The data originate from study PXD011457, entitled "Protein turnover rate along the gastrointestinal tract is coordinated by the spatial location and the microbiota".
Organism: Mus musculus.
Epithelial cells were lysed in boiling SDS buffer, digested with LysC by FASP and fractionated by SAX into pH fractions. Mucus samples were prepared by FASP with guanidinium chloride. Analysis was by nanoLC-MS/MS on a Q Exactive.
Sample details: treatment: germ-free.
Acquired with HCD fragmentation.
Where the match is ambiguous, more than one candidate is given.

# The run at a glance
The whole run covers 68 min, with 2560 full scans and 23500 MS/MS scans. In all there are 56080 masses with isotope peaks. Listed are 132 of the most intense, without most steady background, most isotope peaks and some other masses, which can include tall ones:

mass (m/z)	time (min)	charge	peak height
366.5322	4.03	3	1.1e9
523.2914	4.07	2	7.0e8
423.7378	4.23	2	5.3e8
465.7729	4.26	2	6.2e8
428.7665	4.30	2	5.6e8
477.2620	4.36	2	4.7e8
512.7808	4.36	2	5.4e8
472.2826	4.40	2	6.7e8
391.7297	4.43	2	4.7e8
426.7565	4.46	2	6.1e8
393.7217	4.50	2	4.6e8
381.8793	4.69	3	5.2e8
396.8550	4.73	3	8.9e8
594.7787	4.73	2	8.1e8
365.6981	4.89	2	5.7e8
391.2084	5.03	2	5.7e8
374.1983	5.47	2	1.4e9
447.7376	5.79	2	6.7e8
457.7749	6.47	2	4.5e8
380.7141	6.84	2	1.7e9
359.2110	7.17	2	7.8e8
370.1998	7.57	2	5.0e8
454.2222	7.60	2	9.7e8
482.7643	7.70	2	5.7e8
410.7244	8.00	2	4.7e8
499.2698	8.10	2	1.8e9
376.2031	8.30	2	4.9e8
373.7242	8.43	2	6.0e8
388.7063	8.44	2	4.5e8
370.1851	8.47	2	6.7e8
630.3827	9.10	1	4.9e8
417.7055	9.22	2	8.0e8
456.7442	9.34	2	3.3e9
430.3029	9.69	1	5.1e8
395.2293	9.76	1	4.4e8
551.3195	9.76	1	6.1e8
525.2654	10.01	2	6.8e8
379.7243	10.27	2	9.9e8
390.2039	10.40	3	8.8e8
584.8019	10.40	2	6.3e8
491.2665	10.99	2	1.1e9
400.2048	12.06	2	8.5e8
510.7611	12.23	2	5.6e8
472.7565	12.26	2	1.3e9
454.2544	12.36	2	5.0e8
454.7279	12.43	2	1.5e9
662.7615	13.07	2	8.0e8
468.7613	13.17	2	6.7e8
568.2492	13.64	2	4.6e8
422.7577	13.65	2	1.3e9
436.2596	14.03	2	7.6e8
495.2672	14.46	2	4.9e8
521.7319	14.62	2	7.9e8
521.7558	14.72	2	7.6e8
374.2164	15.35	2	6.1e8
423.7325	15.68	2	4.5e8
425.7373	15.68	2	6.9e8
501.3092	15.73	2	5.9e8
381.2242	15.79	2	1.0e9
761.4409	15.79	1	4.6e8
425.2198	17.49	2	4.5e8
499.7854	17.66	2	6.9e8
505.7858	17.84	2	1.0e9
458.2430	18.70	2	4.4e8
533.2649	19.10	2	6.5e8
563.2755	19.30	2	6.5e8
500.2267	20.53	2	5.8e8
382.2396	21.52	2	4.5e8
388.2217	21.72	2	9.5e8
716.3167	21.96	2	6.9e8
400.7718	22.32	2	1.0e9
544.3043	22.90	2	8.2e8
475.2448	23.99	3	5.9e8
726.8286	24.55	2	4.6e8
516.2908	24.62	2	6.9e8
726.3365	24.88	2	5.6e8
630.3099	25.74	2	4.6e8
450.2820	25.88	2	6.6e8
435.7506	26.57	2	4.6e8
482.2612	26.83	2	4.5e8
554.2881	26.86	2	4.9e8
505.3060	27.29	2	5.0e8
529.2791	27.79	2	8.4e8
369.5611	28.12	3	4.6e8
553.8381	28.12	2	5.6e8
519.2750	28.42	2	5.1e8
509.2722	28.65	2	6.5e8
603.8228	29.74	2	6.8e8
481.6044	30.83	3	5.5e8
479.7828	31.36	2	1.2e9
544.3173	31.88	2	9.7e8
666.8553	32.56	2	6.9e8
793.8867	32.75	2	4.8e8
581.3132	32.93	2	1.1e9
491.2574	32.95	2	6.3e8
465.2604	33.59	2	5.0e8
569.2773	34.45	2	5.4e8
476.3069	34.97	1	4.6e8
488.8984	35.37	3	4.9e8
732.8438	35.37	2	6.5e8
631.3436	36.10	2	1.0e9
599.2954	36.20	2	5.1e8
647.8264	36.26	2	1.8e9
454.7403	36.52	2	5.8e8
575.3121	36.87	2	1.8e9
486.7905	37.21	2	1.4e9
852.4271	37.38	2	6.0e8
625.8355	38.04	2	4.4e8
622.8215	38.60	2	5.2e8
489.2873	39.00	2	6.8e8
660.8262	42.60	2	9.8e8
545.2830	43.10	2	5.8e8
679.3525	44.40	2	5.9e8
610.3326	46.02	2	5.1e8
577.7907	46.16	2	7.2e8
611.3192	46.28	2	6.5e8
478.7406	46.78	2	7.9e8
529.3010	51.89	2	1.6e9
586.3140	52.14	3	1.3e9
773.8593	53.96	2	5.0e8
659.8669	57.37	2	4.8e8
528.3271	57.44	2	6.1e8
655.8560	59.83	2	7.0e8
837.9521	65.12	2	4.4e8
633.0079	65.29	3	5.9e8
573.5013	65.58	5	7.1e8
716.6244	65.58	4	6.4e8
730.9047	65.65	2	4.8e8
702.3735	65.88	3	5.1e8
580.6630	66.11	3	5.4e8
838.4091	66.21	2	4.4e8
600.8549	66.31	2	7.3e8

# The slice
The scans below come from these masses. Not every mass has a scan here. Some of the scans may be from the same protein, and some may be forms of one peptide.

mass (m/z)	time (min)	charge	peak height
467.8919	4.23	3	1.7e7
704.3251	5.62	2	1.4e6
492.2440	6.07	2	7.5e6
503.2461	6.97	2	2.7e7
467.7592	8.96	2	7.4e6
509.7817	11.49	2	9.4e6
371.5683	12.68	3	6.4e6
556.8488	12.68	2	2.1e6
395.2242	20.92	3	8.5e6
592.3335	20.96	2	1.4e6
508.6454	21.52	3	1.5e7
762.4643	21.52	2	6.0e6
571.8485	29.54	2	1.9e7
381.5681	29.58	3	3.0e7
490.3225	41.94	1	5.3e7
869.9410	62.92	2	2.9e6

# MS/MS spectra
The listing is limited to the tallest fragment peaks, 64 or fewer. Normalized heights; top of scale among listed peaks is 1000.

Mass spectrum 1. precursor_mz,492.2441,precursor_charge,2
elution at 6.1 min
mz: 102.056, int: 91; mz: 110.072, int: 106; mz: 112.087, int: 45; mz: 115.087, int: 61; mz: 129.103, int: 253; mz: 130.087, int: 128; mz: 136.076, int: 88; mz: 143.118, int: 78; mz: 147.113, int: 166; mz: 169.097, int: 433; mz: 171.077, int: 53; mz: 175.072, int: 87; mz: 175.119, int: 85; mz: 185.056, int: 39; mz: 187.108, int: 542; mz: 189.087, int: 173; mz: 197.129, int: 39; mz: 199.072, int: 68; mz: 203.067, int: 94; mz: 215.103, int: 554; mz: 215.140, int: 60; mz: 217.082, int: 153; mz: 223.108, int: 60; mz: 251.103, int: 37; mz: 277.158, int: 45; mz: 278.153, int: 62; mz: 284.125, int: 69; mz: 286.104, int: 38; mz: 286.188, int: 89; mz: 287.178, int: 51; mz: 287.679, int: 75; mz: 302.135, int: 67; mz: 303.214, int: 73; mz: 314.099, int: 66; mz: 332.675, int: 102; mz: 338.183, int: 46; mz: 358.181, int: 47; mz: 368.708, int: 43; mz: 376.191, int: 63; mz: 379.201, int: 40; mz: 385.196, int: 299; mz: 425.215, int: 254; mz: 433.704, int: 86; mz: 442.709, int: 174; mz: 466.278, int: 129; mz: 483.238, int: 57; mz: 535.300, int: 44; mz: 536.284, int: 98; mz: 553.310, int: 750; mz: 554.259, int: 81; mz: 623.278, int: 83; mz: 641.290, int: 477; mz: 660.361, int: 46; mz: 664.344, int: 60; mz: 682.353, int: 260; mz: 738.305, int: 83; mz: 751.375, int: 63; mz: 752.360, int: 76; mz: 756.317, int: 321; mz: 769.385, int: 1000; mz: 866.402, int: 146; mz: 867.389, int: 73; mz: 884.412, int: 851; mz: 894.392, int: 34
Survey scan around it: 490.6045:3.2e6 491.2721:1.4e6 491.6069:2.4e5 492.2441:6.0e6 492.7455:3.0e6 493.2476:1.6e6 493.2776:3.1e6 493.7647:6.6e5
Call: VDSESYRK, 0.99
From: Enolase-phosphatase E1 (Enoph1, Q8BGB7)
Annotated peaks: 102.056 = immonium E, 112.087 = immonium R-NH3, 129.103 = y1-H2O, 130.087 = y1-NH3, 136.076 = immonium Y, 147.113 = y1, 175.072 = internal DS-CO, 185.056 = internal DS-H2O, 187.108 = a2, 189.087 = internal SE-CO, 199.072 = internal SE-H2O, 203.067 = internal DS, 215.103 = b2, 217.082 = internal SE, 223.108 = internal SY-CO, 251.103 = internal SY, 277.158 = y4++, 284.125 = b3-H2O, 286.188 = y2-NH3, 302.135 = b3, 303.214 = y2, 332.675 = y5-H2O++, 376.191 = y6-H2O++, 385.196 = y6++, 433.704 = y7-H2O++, 442.709 = y7++, 466.278 = y3, 483.238 = p-H2O++, 535.300 = y4-H2O, 536.284 = y4-NH3, 553.310 = y4, 664.344 = y5-H2O, 682.353 = y5, 751.375 = y6-H2O, 752.360 = y6-NH3, 769.385 = y6, 866.402 = y7-H2O, 867.389 = y7-NH3, 884.412 = y7

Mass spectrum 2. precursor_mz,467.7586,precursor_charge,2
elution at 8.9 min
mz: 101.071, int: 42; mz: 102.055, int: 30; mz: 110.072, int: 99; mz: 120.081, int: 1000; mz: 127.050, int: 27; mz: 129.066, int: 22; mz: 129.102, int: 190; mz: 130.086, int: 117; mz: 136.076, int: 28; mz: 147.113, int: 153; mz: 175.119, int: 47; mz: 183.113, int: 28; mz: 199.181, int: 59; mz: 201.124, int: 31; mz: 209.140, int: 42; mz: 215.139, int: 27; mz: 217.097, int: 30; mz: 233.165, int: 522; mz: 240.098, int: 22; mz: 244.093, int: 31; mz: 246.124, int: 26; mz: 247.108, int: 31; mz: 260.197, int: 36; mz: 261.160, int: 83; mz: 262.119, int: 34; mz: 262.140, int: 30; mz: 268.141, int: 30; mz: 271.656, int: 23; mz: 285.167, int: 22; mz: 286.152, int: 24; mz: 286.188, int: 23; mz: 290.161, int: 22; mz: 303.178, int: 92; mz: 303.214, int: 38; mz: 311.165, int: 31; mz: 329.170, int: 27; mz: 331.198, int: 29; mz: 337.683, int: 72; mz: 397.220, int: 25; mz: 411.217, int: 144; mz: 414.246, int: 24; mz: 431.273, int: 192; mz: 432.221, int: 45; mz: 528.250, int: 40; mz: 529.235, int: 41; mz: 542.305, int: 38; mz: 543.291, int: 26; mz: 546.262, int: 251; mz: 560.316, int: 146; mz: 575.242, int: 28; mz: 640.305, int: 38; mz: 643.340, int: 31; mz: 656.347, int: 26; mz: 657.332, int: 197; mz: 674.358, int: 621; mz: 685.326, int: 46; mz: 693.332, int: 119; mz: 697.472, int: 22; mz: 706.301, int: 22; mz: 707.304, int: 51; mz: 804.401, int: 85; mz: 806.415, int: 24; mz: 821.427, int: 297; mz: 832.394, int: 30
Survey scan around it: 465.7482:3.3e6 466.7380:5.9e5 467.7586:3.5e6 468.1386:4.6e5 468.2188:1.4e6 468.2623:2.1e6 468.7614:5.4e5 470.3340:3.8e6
Call: LFNEQRK, 0.99
From: Hypoxia up-regulated protein 1 (Hyou1, Q9JKR6)
Annotated peaks: 101.071 = immonium Q, 102.055 = immonium E, 120.081 = immonium F, 129.102 = y1-H2O, 130.086 = y1-NH3, 147.113 = y1, 233.165 = a2, 244.093 = internal NE, 261.160 = b2, 262.119 = internal FN, 271.656 = y4-H2O++, 285.167 = internal QR, 286.188 = y2-NH3, 303.214 = y2, 329.170 = y5-NH3++, 337.683 = y5++, 411.217 = y6++, 414.246 = y3-NH3, 431.273 = y3, 528.250 = internal NEQR, 542.305 = y4-H2O, 543.291 = y4-NH3, 560.316 = y4, 656.347 = y5-H2O, 657.332 = y5-NH3, 674.358 = y5, 804.401 = y6-NH3, 821.427 = y6

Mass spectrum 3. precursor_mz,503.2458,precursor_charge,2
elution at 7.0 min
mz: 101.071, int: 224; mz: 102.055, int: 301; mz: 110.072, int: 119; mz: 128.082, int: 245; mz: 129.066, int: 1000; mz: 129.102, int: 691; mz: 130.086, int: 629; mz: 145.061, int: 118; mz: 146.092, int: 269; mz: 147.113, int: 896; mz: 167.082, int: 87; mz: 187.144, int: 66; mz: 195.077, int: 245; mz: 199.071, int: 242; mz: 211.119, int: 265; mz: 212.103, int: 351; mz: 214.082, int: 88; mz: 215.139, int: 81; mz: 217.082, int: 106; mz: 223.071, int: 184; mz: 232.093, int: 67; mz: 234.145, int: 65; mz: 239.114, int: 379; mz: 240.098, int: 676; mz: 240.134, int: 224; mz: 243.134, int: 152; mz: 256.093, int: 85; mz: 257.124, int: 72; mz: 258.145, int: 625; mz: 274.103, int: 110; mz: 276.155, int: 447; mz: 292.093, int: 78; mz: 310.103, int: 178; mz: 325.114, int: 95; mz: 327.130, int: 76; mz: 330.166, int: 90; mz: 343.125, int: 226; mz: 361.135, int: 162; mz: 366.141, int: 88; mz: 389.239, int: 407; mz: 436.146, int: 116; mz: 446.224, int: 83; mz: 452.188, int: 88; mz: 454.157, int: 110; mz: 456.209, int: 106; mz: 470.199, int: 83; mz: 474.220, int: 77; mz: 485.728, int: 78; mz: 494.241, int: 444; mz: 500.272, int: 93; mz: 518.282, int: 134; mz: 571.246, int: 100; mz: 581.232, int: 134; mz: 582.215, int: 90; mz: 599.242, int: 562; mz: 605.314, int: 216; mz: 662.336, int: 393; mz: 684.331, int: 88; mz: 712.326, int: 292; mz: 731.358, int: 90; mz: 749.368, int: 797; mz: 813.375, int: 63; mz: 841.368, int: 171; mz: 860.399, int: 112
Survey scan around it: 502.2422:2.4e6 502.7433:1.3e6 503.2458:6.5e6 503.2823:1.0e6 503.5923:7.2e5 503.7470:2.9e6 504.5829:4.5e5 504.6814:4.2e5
Call: QQSGSELEK, 0.99
From: Epidermal growth factor receptor kinase substrate 8-like protein 2 (Eps8l2, Q99K30)
Annotated peaks: 101.071 = a1, 102.055 = immonium E, 129.102 = y1-H2O, 130.086 = y1-NH3, 145.061 = internal SG, 147.113 = y1, 199.071 = internal SE-H2O, 214.082 = internal SGS-H2O, 215.139 = internal EL-CO, 217.082 = internal SE, 232.093 = internal SGS, 239.114 = b2-H2O, 240.098 = b2-NH3, 243.134 = internal EL, 256.093 = internal GSE-H2O, 257.124 = b2, 258.145 = y2-H2O, 274.103 = internal GSE, 276.155 = y2, 327.130 = b3-NH3, 330.166 = internal SEL, 361.135 = internal SGSE, 389.239 = y3, 470.199 = b5-H2O, 494.241 = p-H2O++, 500.272 = y4-H2O, 518.282 = y4, 599.242 = b6-H2O, 605.314 = y5, 662.336 = y6, 712.326 = b7-H2O, 731.358 = y7-H2O, 749.368 = y7, 841.368 = b8-H2O, 860.399 = y8-NH3

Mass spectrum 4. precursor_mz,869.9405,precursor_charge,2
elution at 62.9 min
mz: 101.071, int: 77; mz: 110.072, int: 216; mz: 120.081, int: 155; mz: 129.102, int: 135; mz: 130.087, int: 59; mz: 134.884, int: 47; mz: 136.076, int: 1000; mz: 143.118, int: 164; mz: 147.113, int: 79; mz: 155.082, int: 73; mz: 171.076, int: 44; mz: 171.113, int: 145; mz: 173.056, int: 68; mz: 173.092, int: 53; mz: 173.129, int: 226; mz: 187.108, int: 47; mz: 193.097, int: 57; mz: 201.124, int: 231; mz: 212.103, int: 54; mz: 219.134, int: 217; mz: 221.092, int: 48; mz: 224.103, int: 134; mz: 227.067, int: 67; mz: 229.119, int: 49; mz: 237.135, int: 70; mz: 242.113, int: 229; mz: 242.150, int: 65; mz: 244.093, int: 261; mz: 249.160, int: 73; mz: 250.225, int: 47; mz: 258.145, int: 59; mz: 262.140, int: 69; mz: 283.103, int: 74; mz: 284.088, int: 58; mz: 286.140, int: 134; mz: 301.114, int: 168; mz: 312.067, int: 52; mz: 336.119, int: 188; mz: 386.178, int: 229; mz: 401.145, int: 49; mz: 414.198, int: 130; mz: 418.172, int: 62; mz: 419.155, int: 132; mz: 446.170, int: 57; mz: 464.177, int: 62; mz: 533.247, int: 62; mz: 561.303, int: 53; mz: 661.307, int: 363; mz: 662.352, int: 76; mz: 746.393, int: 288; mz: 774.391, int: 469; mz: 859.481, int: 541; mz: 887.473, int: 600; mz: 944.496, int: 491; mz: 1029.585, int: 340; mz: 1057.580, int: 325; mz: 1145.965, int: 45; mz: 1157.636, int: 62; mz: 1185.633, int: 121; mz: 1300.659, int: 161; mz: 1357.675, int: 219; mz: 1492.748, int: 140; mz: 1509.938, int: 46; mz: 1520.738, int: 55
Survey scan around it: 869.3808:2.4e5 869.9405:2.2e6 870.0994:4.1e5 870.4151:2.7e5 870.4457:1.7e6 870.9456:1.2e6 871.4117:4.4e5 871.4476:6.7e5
Call: RNDFQLIGIQDGYLS, 0.99
From: Eukaryotic translation initiation factor 5A-1 (Eif5a, P63242)
Annotated peaks: 101.071 = immonium Q, 120.081 = immonium F, 136.076 = immonium Y, 143.118 = internal IG-CO, 171.113 = internal IG, 173.056 = internal DG, 193.097 = internal GY-CO, 201.124 = y2-H2O, 219.134 = y2, 221.092 = internal GY, 242.150 = internal QL, 244.093 = internal QD, 301.114 = internal QDG, 336.119 = internal DGY, 386.178 = b3, 414.198 = internal GIQD, 464.177 = internal QDGY, 533.247 = b4, 661.307 = b5, 746.393 = a6, 774.391 = b6, 859.481 = a7, 887.473 = b7, 944.496 = b8, 1029.585 = a9, 1057.580 = b9, 1157.636 = a10, 1185.633 = b10, 1300.659 = b11, 1357.675 = b12, 1492.748 = a13, 1520.738 = b13

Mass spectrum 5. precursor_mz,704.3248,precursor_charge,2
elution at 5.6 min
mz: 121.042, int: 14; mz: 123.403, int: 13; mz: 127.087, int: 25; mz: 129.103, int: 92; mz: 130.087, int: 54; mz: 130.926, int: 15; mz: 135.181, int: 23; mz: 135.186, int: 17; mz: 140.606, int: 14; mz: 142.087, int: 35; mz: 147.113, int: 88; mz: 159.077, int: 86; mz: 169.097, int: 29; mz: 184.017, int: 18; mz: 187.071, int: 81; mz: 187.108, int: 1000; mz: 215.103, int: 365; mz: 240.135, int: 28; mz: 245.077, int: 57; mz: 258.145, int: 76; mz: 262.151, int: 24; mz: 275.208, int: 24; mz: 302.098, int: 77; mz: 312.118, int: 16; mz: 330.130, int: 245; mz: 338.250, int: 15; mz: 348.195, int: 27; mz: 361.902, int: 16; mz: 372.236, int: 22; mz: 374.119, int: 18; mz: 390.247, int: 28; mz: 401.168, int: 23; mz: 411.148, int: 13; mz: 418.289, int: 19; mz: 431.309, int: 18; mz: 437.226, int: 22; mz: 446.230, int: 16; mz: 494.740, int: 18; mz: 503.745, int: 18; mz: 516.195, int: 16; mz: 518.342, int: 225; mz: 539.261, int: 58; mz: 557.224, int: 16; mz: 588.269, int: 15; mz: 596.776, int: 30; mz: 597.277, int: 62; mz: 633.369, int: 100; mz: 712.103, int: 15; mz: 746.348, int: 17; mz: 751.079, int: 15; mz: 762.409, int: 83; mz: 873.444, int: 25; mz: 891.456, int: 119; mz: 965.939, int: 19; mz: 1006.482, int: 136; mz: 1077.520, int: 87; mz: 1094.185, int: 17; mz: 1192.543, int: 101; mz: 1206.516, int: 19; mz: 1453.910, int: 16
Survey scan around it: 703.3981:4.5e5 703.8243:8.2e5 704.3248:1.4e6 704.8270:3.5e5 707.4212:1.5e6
Call: DVDADEEDSRKK isolated at M+1, 0.99
From: Eukaryotic translation initiation factor 2 subunit 2 (Eif2s2, Q99L45)
Annotated peaks: 129.103 = y1-H2O, 130.087 = y1-NH3, 147.113 = y1, 159.077 = internal DA-CO, 187.071 = internal DA, 187.108 = a2, 215.103 = b2, 245.077 = internal DE, 275.208 = y2, 302.098 = internal DAD, 312.118 = b3-H2O, 330.130 = b3, 372.236 = internal SRK, 374.119 = internal DEE, 401.168 = b4, 431.309 = y3, 437.226 = y7-H2O++, 446.230 = y7++, 494.740 = y8-H2O++, 503.745 = y8++, 516.195 = b5, 518.342 = y4, 539.261 = y9++, 588.269 = y10-NH3++, 596.776 = y10++, 597.277 = y10++ isotope, 633.369 = y5, 762.409 = y6, 873.444 = y7-H2O, 891.456 = y7, 1006.482 = y8, 1077.520 = y9, 1192.543 = y10

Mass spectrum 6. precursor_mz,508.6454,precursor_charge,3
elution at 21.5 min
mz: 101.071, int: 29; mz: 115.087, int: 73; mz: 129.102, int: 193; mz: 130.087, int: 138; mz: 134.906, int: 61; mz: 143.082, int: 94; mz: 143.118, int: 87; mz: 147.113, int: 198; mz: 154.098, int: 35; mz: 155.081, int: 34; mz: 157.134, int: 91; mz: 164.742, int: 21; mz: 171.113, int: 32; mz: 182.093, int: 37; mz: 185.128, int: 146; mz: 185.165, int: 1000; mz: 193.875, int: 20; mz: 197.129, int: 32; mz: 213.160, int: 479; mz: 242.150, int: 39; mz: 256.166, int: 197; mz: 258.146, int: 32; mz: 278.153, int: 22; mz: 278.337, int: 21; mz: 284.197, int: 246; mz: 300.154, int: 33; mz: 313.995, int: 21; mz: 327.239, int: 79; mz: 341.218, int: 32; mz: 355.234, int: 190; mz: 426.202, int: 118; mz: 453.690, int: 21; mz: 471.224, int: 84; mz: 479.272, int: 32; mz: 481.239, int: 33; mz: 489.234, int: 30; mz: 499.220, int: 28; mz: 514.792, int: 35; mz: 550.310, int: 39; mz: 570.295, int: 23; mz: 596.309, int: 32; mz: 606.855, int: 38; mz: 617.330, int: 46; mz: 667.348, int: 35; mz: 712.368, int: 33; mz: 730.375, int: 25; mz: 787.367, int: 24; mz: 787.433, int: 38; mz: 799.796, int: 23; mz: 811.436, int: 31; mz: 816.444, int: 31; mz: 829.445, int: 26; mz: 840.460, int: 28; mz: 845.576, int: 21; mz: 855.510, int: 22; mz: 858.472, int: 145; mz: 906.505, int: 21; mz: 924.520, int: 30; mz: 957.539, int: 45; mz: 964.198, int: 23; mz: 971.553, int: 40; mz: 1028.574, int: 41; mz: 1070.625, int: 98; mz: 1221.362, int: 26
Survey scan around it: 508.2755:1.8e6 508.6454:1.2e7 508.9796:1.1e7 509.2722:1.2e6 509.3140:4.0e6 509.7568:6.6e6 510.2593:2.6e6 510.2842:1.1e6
Call: VLAGILNNVDVRLK, 0.90
From: Carbohydrate sulfotransferase 14 (Chst14, Q80V53)
Annotated peaks: 129.102 = y1-H2O, 130.087 = y1-NH3, 143.118 = internal GI-CO, 147.113 = y1, 157.134 = internal LA-CO, 171.113 = internal GI, 185.128 = internal LA, 185.165 = a2, 213.160 = b2, 242.150 = internal LAG, 284.197 = b3, 341.218 = b4, 355.234 = internal LAGI, 479.272 = y8++, 957.539 = y8, 1070.625 = y9

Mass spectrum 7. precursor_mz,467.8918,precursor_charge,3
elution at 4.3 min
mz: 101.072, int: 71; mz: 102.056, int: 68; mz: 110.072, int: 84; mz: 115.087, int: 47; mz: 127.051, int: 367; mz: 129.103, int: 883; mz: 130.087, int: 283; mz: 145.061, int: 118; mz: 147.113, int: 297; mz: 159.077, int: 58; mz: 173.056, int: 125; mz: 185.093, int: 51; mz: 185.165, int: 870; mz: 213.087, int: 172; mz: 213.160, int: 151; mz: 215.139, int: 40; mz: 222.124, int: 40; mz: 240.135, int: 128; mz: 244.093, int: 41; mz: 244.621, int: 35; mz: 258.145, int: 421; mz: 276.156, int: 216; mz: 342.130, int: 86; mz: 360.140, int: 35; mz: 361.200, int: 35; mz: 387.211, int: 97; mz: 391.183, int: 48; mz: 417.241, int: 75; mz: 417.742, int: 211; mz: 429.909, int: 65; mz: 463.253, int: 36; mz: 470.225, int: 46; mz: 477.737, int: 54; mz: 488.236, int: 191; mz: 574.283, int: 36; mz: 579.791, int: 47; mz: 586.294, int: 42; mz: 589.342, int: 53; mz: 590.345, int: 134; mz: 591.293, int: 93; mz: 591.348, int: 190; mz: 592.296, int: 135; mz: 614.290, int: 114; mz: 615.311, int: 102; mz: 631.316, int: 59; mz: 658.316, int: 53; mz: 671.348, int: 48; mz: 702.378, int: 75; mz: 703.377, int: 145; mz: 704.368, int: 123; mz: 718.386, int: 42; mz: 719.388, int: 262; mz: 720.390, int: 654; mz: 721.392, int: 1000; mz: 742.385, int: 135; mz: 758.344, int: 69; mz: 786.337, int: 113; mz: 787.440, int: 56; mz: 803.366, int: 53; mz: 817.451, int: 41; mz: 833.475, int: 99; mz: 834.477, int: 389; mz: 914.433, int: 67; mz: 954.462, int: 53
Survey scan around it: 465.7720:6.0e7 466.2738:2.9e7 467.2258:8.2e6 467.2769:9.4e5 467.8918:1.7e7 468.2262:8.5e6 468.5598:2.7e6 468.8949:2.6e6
Call: GDAAREGEKPDEK, 0.99
From: Hypoxia up-regulated protein 1 (Hyou1, Q9JKR6)
Annotated peaks: 102.056 = immonium E, 129.103 = y1-H2O, 130.087 = y1-NH3, 145.061 = a2, 147.113 = y1, 173.056 = b2, 244.093 = b3, 244.621 = y4++, 258.145 = y2-H2O, 276.156 = y2, 342.130 = internal PDE, 391.183 = y3, 470.225 = y4-H2O, 488.236 = y4, 579.791 = y10++, 615.311 = y11++, 758.344 = a8, 786.337 = b8, 914.433 = b9

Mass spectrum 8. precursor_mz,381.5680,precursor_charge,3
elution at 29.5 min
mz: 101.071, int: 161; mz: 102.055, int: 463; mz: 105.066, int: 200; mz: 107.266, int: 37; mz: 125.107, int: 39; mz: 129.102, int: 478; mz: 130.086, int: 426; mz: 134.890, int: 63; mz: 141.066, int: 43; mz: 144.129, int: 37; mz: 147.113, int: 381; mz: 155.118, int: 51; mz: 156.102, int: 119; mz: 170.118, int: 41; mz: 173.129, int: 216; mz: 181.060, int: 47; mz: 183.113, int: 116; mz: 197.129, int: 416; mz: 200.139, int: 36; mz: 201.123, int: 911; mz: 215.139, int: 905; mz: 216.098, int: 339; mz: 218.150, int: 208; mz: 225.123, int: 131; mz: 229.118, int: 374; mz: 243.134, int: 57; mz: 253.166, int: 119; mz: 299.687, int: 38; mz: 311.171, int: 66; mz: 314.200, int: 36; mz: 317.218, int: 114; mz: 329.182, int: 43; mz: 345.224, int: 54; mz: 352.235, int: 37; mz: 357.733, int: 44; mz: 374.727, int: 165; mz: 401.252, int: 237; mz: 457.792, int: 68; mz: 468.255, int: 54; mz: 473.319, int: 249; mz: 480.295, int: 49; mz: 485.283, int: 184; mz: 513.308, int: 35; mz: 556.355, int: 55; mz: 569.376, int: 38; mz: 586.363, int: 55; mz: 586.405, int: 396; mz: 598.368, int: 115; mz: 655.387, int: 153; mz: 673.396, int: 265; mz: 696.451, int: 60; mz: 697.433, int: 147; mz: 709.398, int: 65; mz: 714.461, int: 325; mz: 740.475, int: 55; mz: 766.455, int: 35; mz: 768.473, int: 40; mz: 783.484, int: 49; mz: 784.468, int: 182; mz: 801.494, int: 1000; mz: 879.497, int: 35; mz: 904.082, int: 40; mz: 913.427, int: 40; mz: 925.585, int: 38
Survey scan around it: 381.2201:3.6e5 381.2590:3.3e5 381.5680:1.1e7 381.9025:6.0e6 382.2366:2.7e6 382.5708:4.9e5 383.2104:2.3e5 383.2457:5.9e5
Call: VELSQLRVAK, 0.99
From: Large ribosomal subunit protein uL29 (Rpl35, Q6ZWV7)
Annotated peaks: 101.071 = immonium Q, 102.055 = immonium E, 129.102 = y1-H2O, 130.086 = y1-NH3, 147.113 = y1, 200.139 = y2-H2O, 201.123 = a2, 215.139 = internal EL-CO, 216.098 = internal SQ, 218.150 = y2, 225.123 = internal EL-H2O, 229.118 = b2, 243.134 = internal EL, 311.171 = internal LSQ-H2O, 317.218 = y3, 329.182 = internal LSQ, 357.733 = y6++, 401.252 = y7++, 457.792 = y8++, 473.319 = y4, 485.283 = internal SQLR, 513.308 = y9-H2O++, 569.376 = y5-NH3, 586.405 = y5, 697.433 = y6-NH3, 714.461 = y6, 783.484 = y7-H2O, 784.468 = y7-NH3, 801.494 = y7

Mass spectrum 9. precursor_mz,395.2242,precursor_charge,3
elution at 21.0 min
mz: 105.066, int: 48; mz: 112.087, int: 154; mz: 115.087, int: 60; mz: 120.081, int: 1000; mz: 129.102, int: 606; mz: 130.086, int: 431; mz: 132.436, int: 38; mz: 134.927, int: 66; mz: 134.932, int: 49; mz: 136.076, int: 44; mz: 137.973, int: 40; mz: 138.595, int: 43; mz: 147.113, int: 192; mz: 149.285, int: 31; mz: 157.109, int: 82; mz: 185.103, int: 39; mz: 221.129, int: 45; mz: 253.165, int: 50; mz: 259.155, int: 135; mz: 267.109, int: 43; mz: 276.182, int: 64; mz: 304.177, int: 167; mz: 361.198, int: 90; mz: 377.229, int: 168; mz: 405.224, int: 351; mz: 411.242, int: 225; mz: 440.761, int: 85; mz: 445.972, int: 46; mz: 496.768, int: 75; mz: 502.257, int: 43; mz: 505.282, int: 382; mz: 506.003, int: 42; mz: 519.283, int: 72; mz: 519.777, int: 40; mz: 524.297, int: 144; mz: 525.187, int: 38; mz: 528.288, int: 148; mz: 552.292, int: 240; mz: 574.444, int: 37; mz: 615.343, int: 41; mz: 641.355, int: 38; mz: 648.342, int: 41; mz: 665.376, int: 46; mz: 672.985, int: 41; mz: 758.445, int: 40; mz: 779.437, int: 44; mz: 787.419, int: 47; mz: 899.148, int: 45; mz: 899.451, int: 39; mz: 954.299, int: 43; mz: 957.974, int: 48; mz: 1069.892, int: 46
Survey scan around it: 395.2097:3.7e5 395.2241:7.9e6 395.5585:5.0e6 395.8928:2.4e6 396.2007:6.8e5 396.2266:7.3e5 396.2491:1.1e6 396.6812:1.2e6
Call: RFTFIRSEK, 0.99
From: Isoform 2 of Interleukin-1 receptor antagonist protein (Il1rn, P25085-2) (or a close relative)
Annotated peaks: 112.087 = immonium R-NH3, 120.081 = immonium F, 129.102 = y1-H2O, 130.086 = y1-NH3, 147.113 = y1, 276.182 = a2, 304.177 = b2, 377.229 = a3, 405.224 = b3, 411.242 = b6++, 502.257 = y4-NH3, 519.283 = y4, 524.297 = a4, 552.292 = b4, 615.343 = y5-NH3, 665.376 = b5, 779.437 = y6

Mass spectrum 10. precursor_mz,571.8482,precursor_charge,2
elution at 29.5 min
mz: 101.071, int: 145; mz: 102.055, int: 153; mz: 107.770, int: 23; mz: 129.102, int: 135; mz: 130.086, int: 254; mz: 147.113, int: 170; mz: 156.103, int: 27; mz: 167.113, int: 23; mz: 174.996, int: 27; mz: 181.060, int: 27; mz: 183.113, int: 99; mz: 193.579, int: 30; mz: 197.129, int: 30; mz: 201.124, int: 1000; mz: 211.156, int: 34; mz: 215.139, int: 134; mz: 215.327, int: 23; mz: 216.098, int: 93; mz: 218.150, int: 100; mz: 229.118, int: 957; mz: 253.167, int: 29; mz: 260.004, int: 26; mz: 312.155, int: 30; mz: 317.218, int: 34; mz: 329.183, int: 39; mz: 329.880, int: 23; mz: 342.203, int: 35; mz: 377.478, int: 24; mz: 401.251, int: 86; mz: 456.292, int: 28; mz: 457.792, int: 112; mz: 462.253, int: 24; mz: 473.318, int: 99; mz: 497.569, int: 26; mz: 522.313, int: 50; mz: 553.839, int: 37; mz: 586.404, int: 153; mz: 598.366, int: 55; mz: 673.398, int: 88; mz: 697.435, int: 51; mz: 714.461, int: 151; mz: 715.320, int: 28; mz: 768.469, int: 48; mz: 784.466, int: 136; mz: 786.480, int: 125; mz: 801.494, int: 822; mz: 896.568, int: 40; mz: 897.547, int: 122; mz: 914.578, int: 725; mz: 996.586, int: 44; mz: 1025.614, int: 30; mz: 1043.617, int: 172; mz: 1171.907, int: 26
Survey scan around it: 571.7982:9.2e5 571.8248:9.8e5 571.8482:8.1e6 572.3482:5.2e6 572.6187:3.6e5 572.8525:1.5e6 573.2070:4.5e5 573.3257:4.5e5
Same neutral mass as scan 8, at another charge and at about the same time. The peaks in common include that scan's y2, y3, y4, y5, y6, y7, y7++ and y8++.
Call: VELSQLRVAK, 0.99
From: Large ribosomal subunit protein uL29 (Rpl35, Q6ZWV7)
Annotated peaks: 101.071 = immonium Q, 102.055 = immonium E, 129.102 = y1-H2O, 130.086 = y1-NH3, 147.113 = y1, 201.124 = a2, 216.098 = internal SQ, 218.150 = y2, 229.118 = b2, 317.218 = y3, 329.183 = internal LSQ, 342.203 = b3, 401.251 = y7++, 456.292 = y4-NH3, 457.792 = y8++, 473.318 = y4, 522.313 = y9++, 586.404 = y5, 697.435 = y6-NH3, 714.461 = y6, 784.466 = y7-NH3, 801.494 = y7, 896.568 = y8-H2O, 897.547 = y8-NH3, 914.578 = y8, 996.586 = b9, 1025.614 = y9-H2O, 1043.617 = y9

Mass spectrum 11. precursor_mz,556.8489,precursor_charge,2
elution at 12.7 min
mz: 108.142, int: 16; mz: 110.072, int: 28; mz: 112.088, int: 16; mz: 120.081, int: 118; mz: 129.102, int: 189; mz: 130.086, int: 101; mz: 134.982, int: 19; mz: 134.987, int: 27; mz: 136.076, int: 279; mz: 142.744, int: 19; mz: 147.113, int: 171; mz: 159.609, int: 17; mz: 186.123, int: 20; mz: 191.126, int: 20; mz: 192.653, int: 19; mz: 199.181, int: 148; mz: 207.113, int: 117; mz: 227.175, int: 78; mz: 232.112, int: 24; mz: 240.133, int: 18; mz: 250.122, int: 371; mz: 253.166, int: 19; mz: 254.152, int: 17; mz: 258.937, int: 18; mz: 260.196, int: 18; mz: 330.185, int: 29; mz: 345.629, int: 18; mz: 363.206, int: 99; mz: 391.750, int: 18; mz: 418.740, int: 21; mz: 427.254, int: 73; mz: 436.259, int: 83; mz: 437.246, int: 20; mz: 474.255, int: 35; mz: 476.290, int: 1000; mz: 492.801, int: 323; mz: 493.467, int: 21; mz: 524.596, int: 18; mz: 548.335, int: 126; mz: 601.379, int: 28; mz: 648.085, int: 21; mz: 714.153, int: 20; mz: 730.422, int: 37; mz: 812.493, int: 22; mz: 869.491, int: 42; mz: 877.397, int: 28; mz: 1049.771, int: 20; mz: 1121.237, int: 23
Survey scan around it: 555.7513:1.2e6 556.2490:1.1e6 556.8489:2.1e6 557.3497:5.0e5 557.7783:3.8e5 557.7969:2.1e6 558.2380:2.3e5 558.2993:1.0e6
Call: LLREANRLK, 0.98
From: Hypoxia up-regulated protein 1 (Hyou1, Q9JKR6)
Annotated peaks: 112.088 = immonium R-NH3, 129.102 = y1-H2O, 130.086 = y1-NH3, 147.113 = y1, 199.181 = a2, 227.175 = b2, 260.196 = y2, 418.740 = b7-NH3++, 427.254 = b7++, 548.335 = p-NH3++, 601.379 = y5, 730.422 = y6, 869.491 = y7-NH3

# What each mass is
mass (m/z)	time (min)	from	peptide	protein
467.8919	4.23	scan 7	GDAAREGEKPDEK	Hyou1
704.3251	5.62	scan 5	DVDADEEDSRKK isolated at M+1	Eif2s2
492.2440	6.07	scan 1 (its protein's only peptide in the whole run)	VDSESYRK	Enoph1 (rests on one peptide)
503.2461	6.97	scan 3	QQSGSELEK	Eps8l2
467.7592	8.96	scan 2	LFNEQRK	Hyou1
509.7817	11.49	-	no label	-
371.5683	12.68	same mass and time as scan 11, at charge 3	LLREANRLK	Hyou1
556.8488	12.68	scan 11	LLREANRLK	Hyou1
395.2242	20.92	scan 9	RFTFIRSEK	Il1rn (or a close relative)
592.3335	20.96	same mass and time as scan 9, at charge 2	RFTFIRSEK	Il1rn (or a close relative)
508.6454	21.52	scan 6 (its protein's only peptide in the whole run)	VLAGILNNVDVRLK	Chst14 (rests on one peptide)
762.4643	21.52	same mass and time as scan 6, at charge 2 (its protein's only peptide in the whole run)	VLAGILNNVDVRLK	Chst14 (rests on one peptide)
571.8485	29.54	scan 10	VELSQLRVAK	Rpl35
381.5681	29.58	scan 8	VELSQLRVAK	Rpl35
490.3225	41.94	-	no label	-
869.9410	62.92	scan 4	RNDFQLIGIQDGYLS	Eif5a

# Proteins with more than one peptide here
- Scans 2, 7 and 11: 3 peptides of Hypoxia up-regulated protein 1 (Hyou1, Q9JKR6). These scans cover residues 286-292, 309-317 and 643-655 of its 999 residues.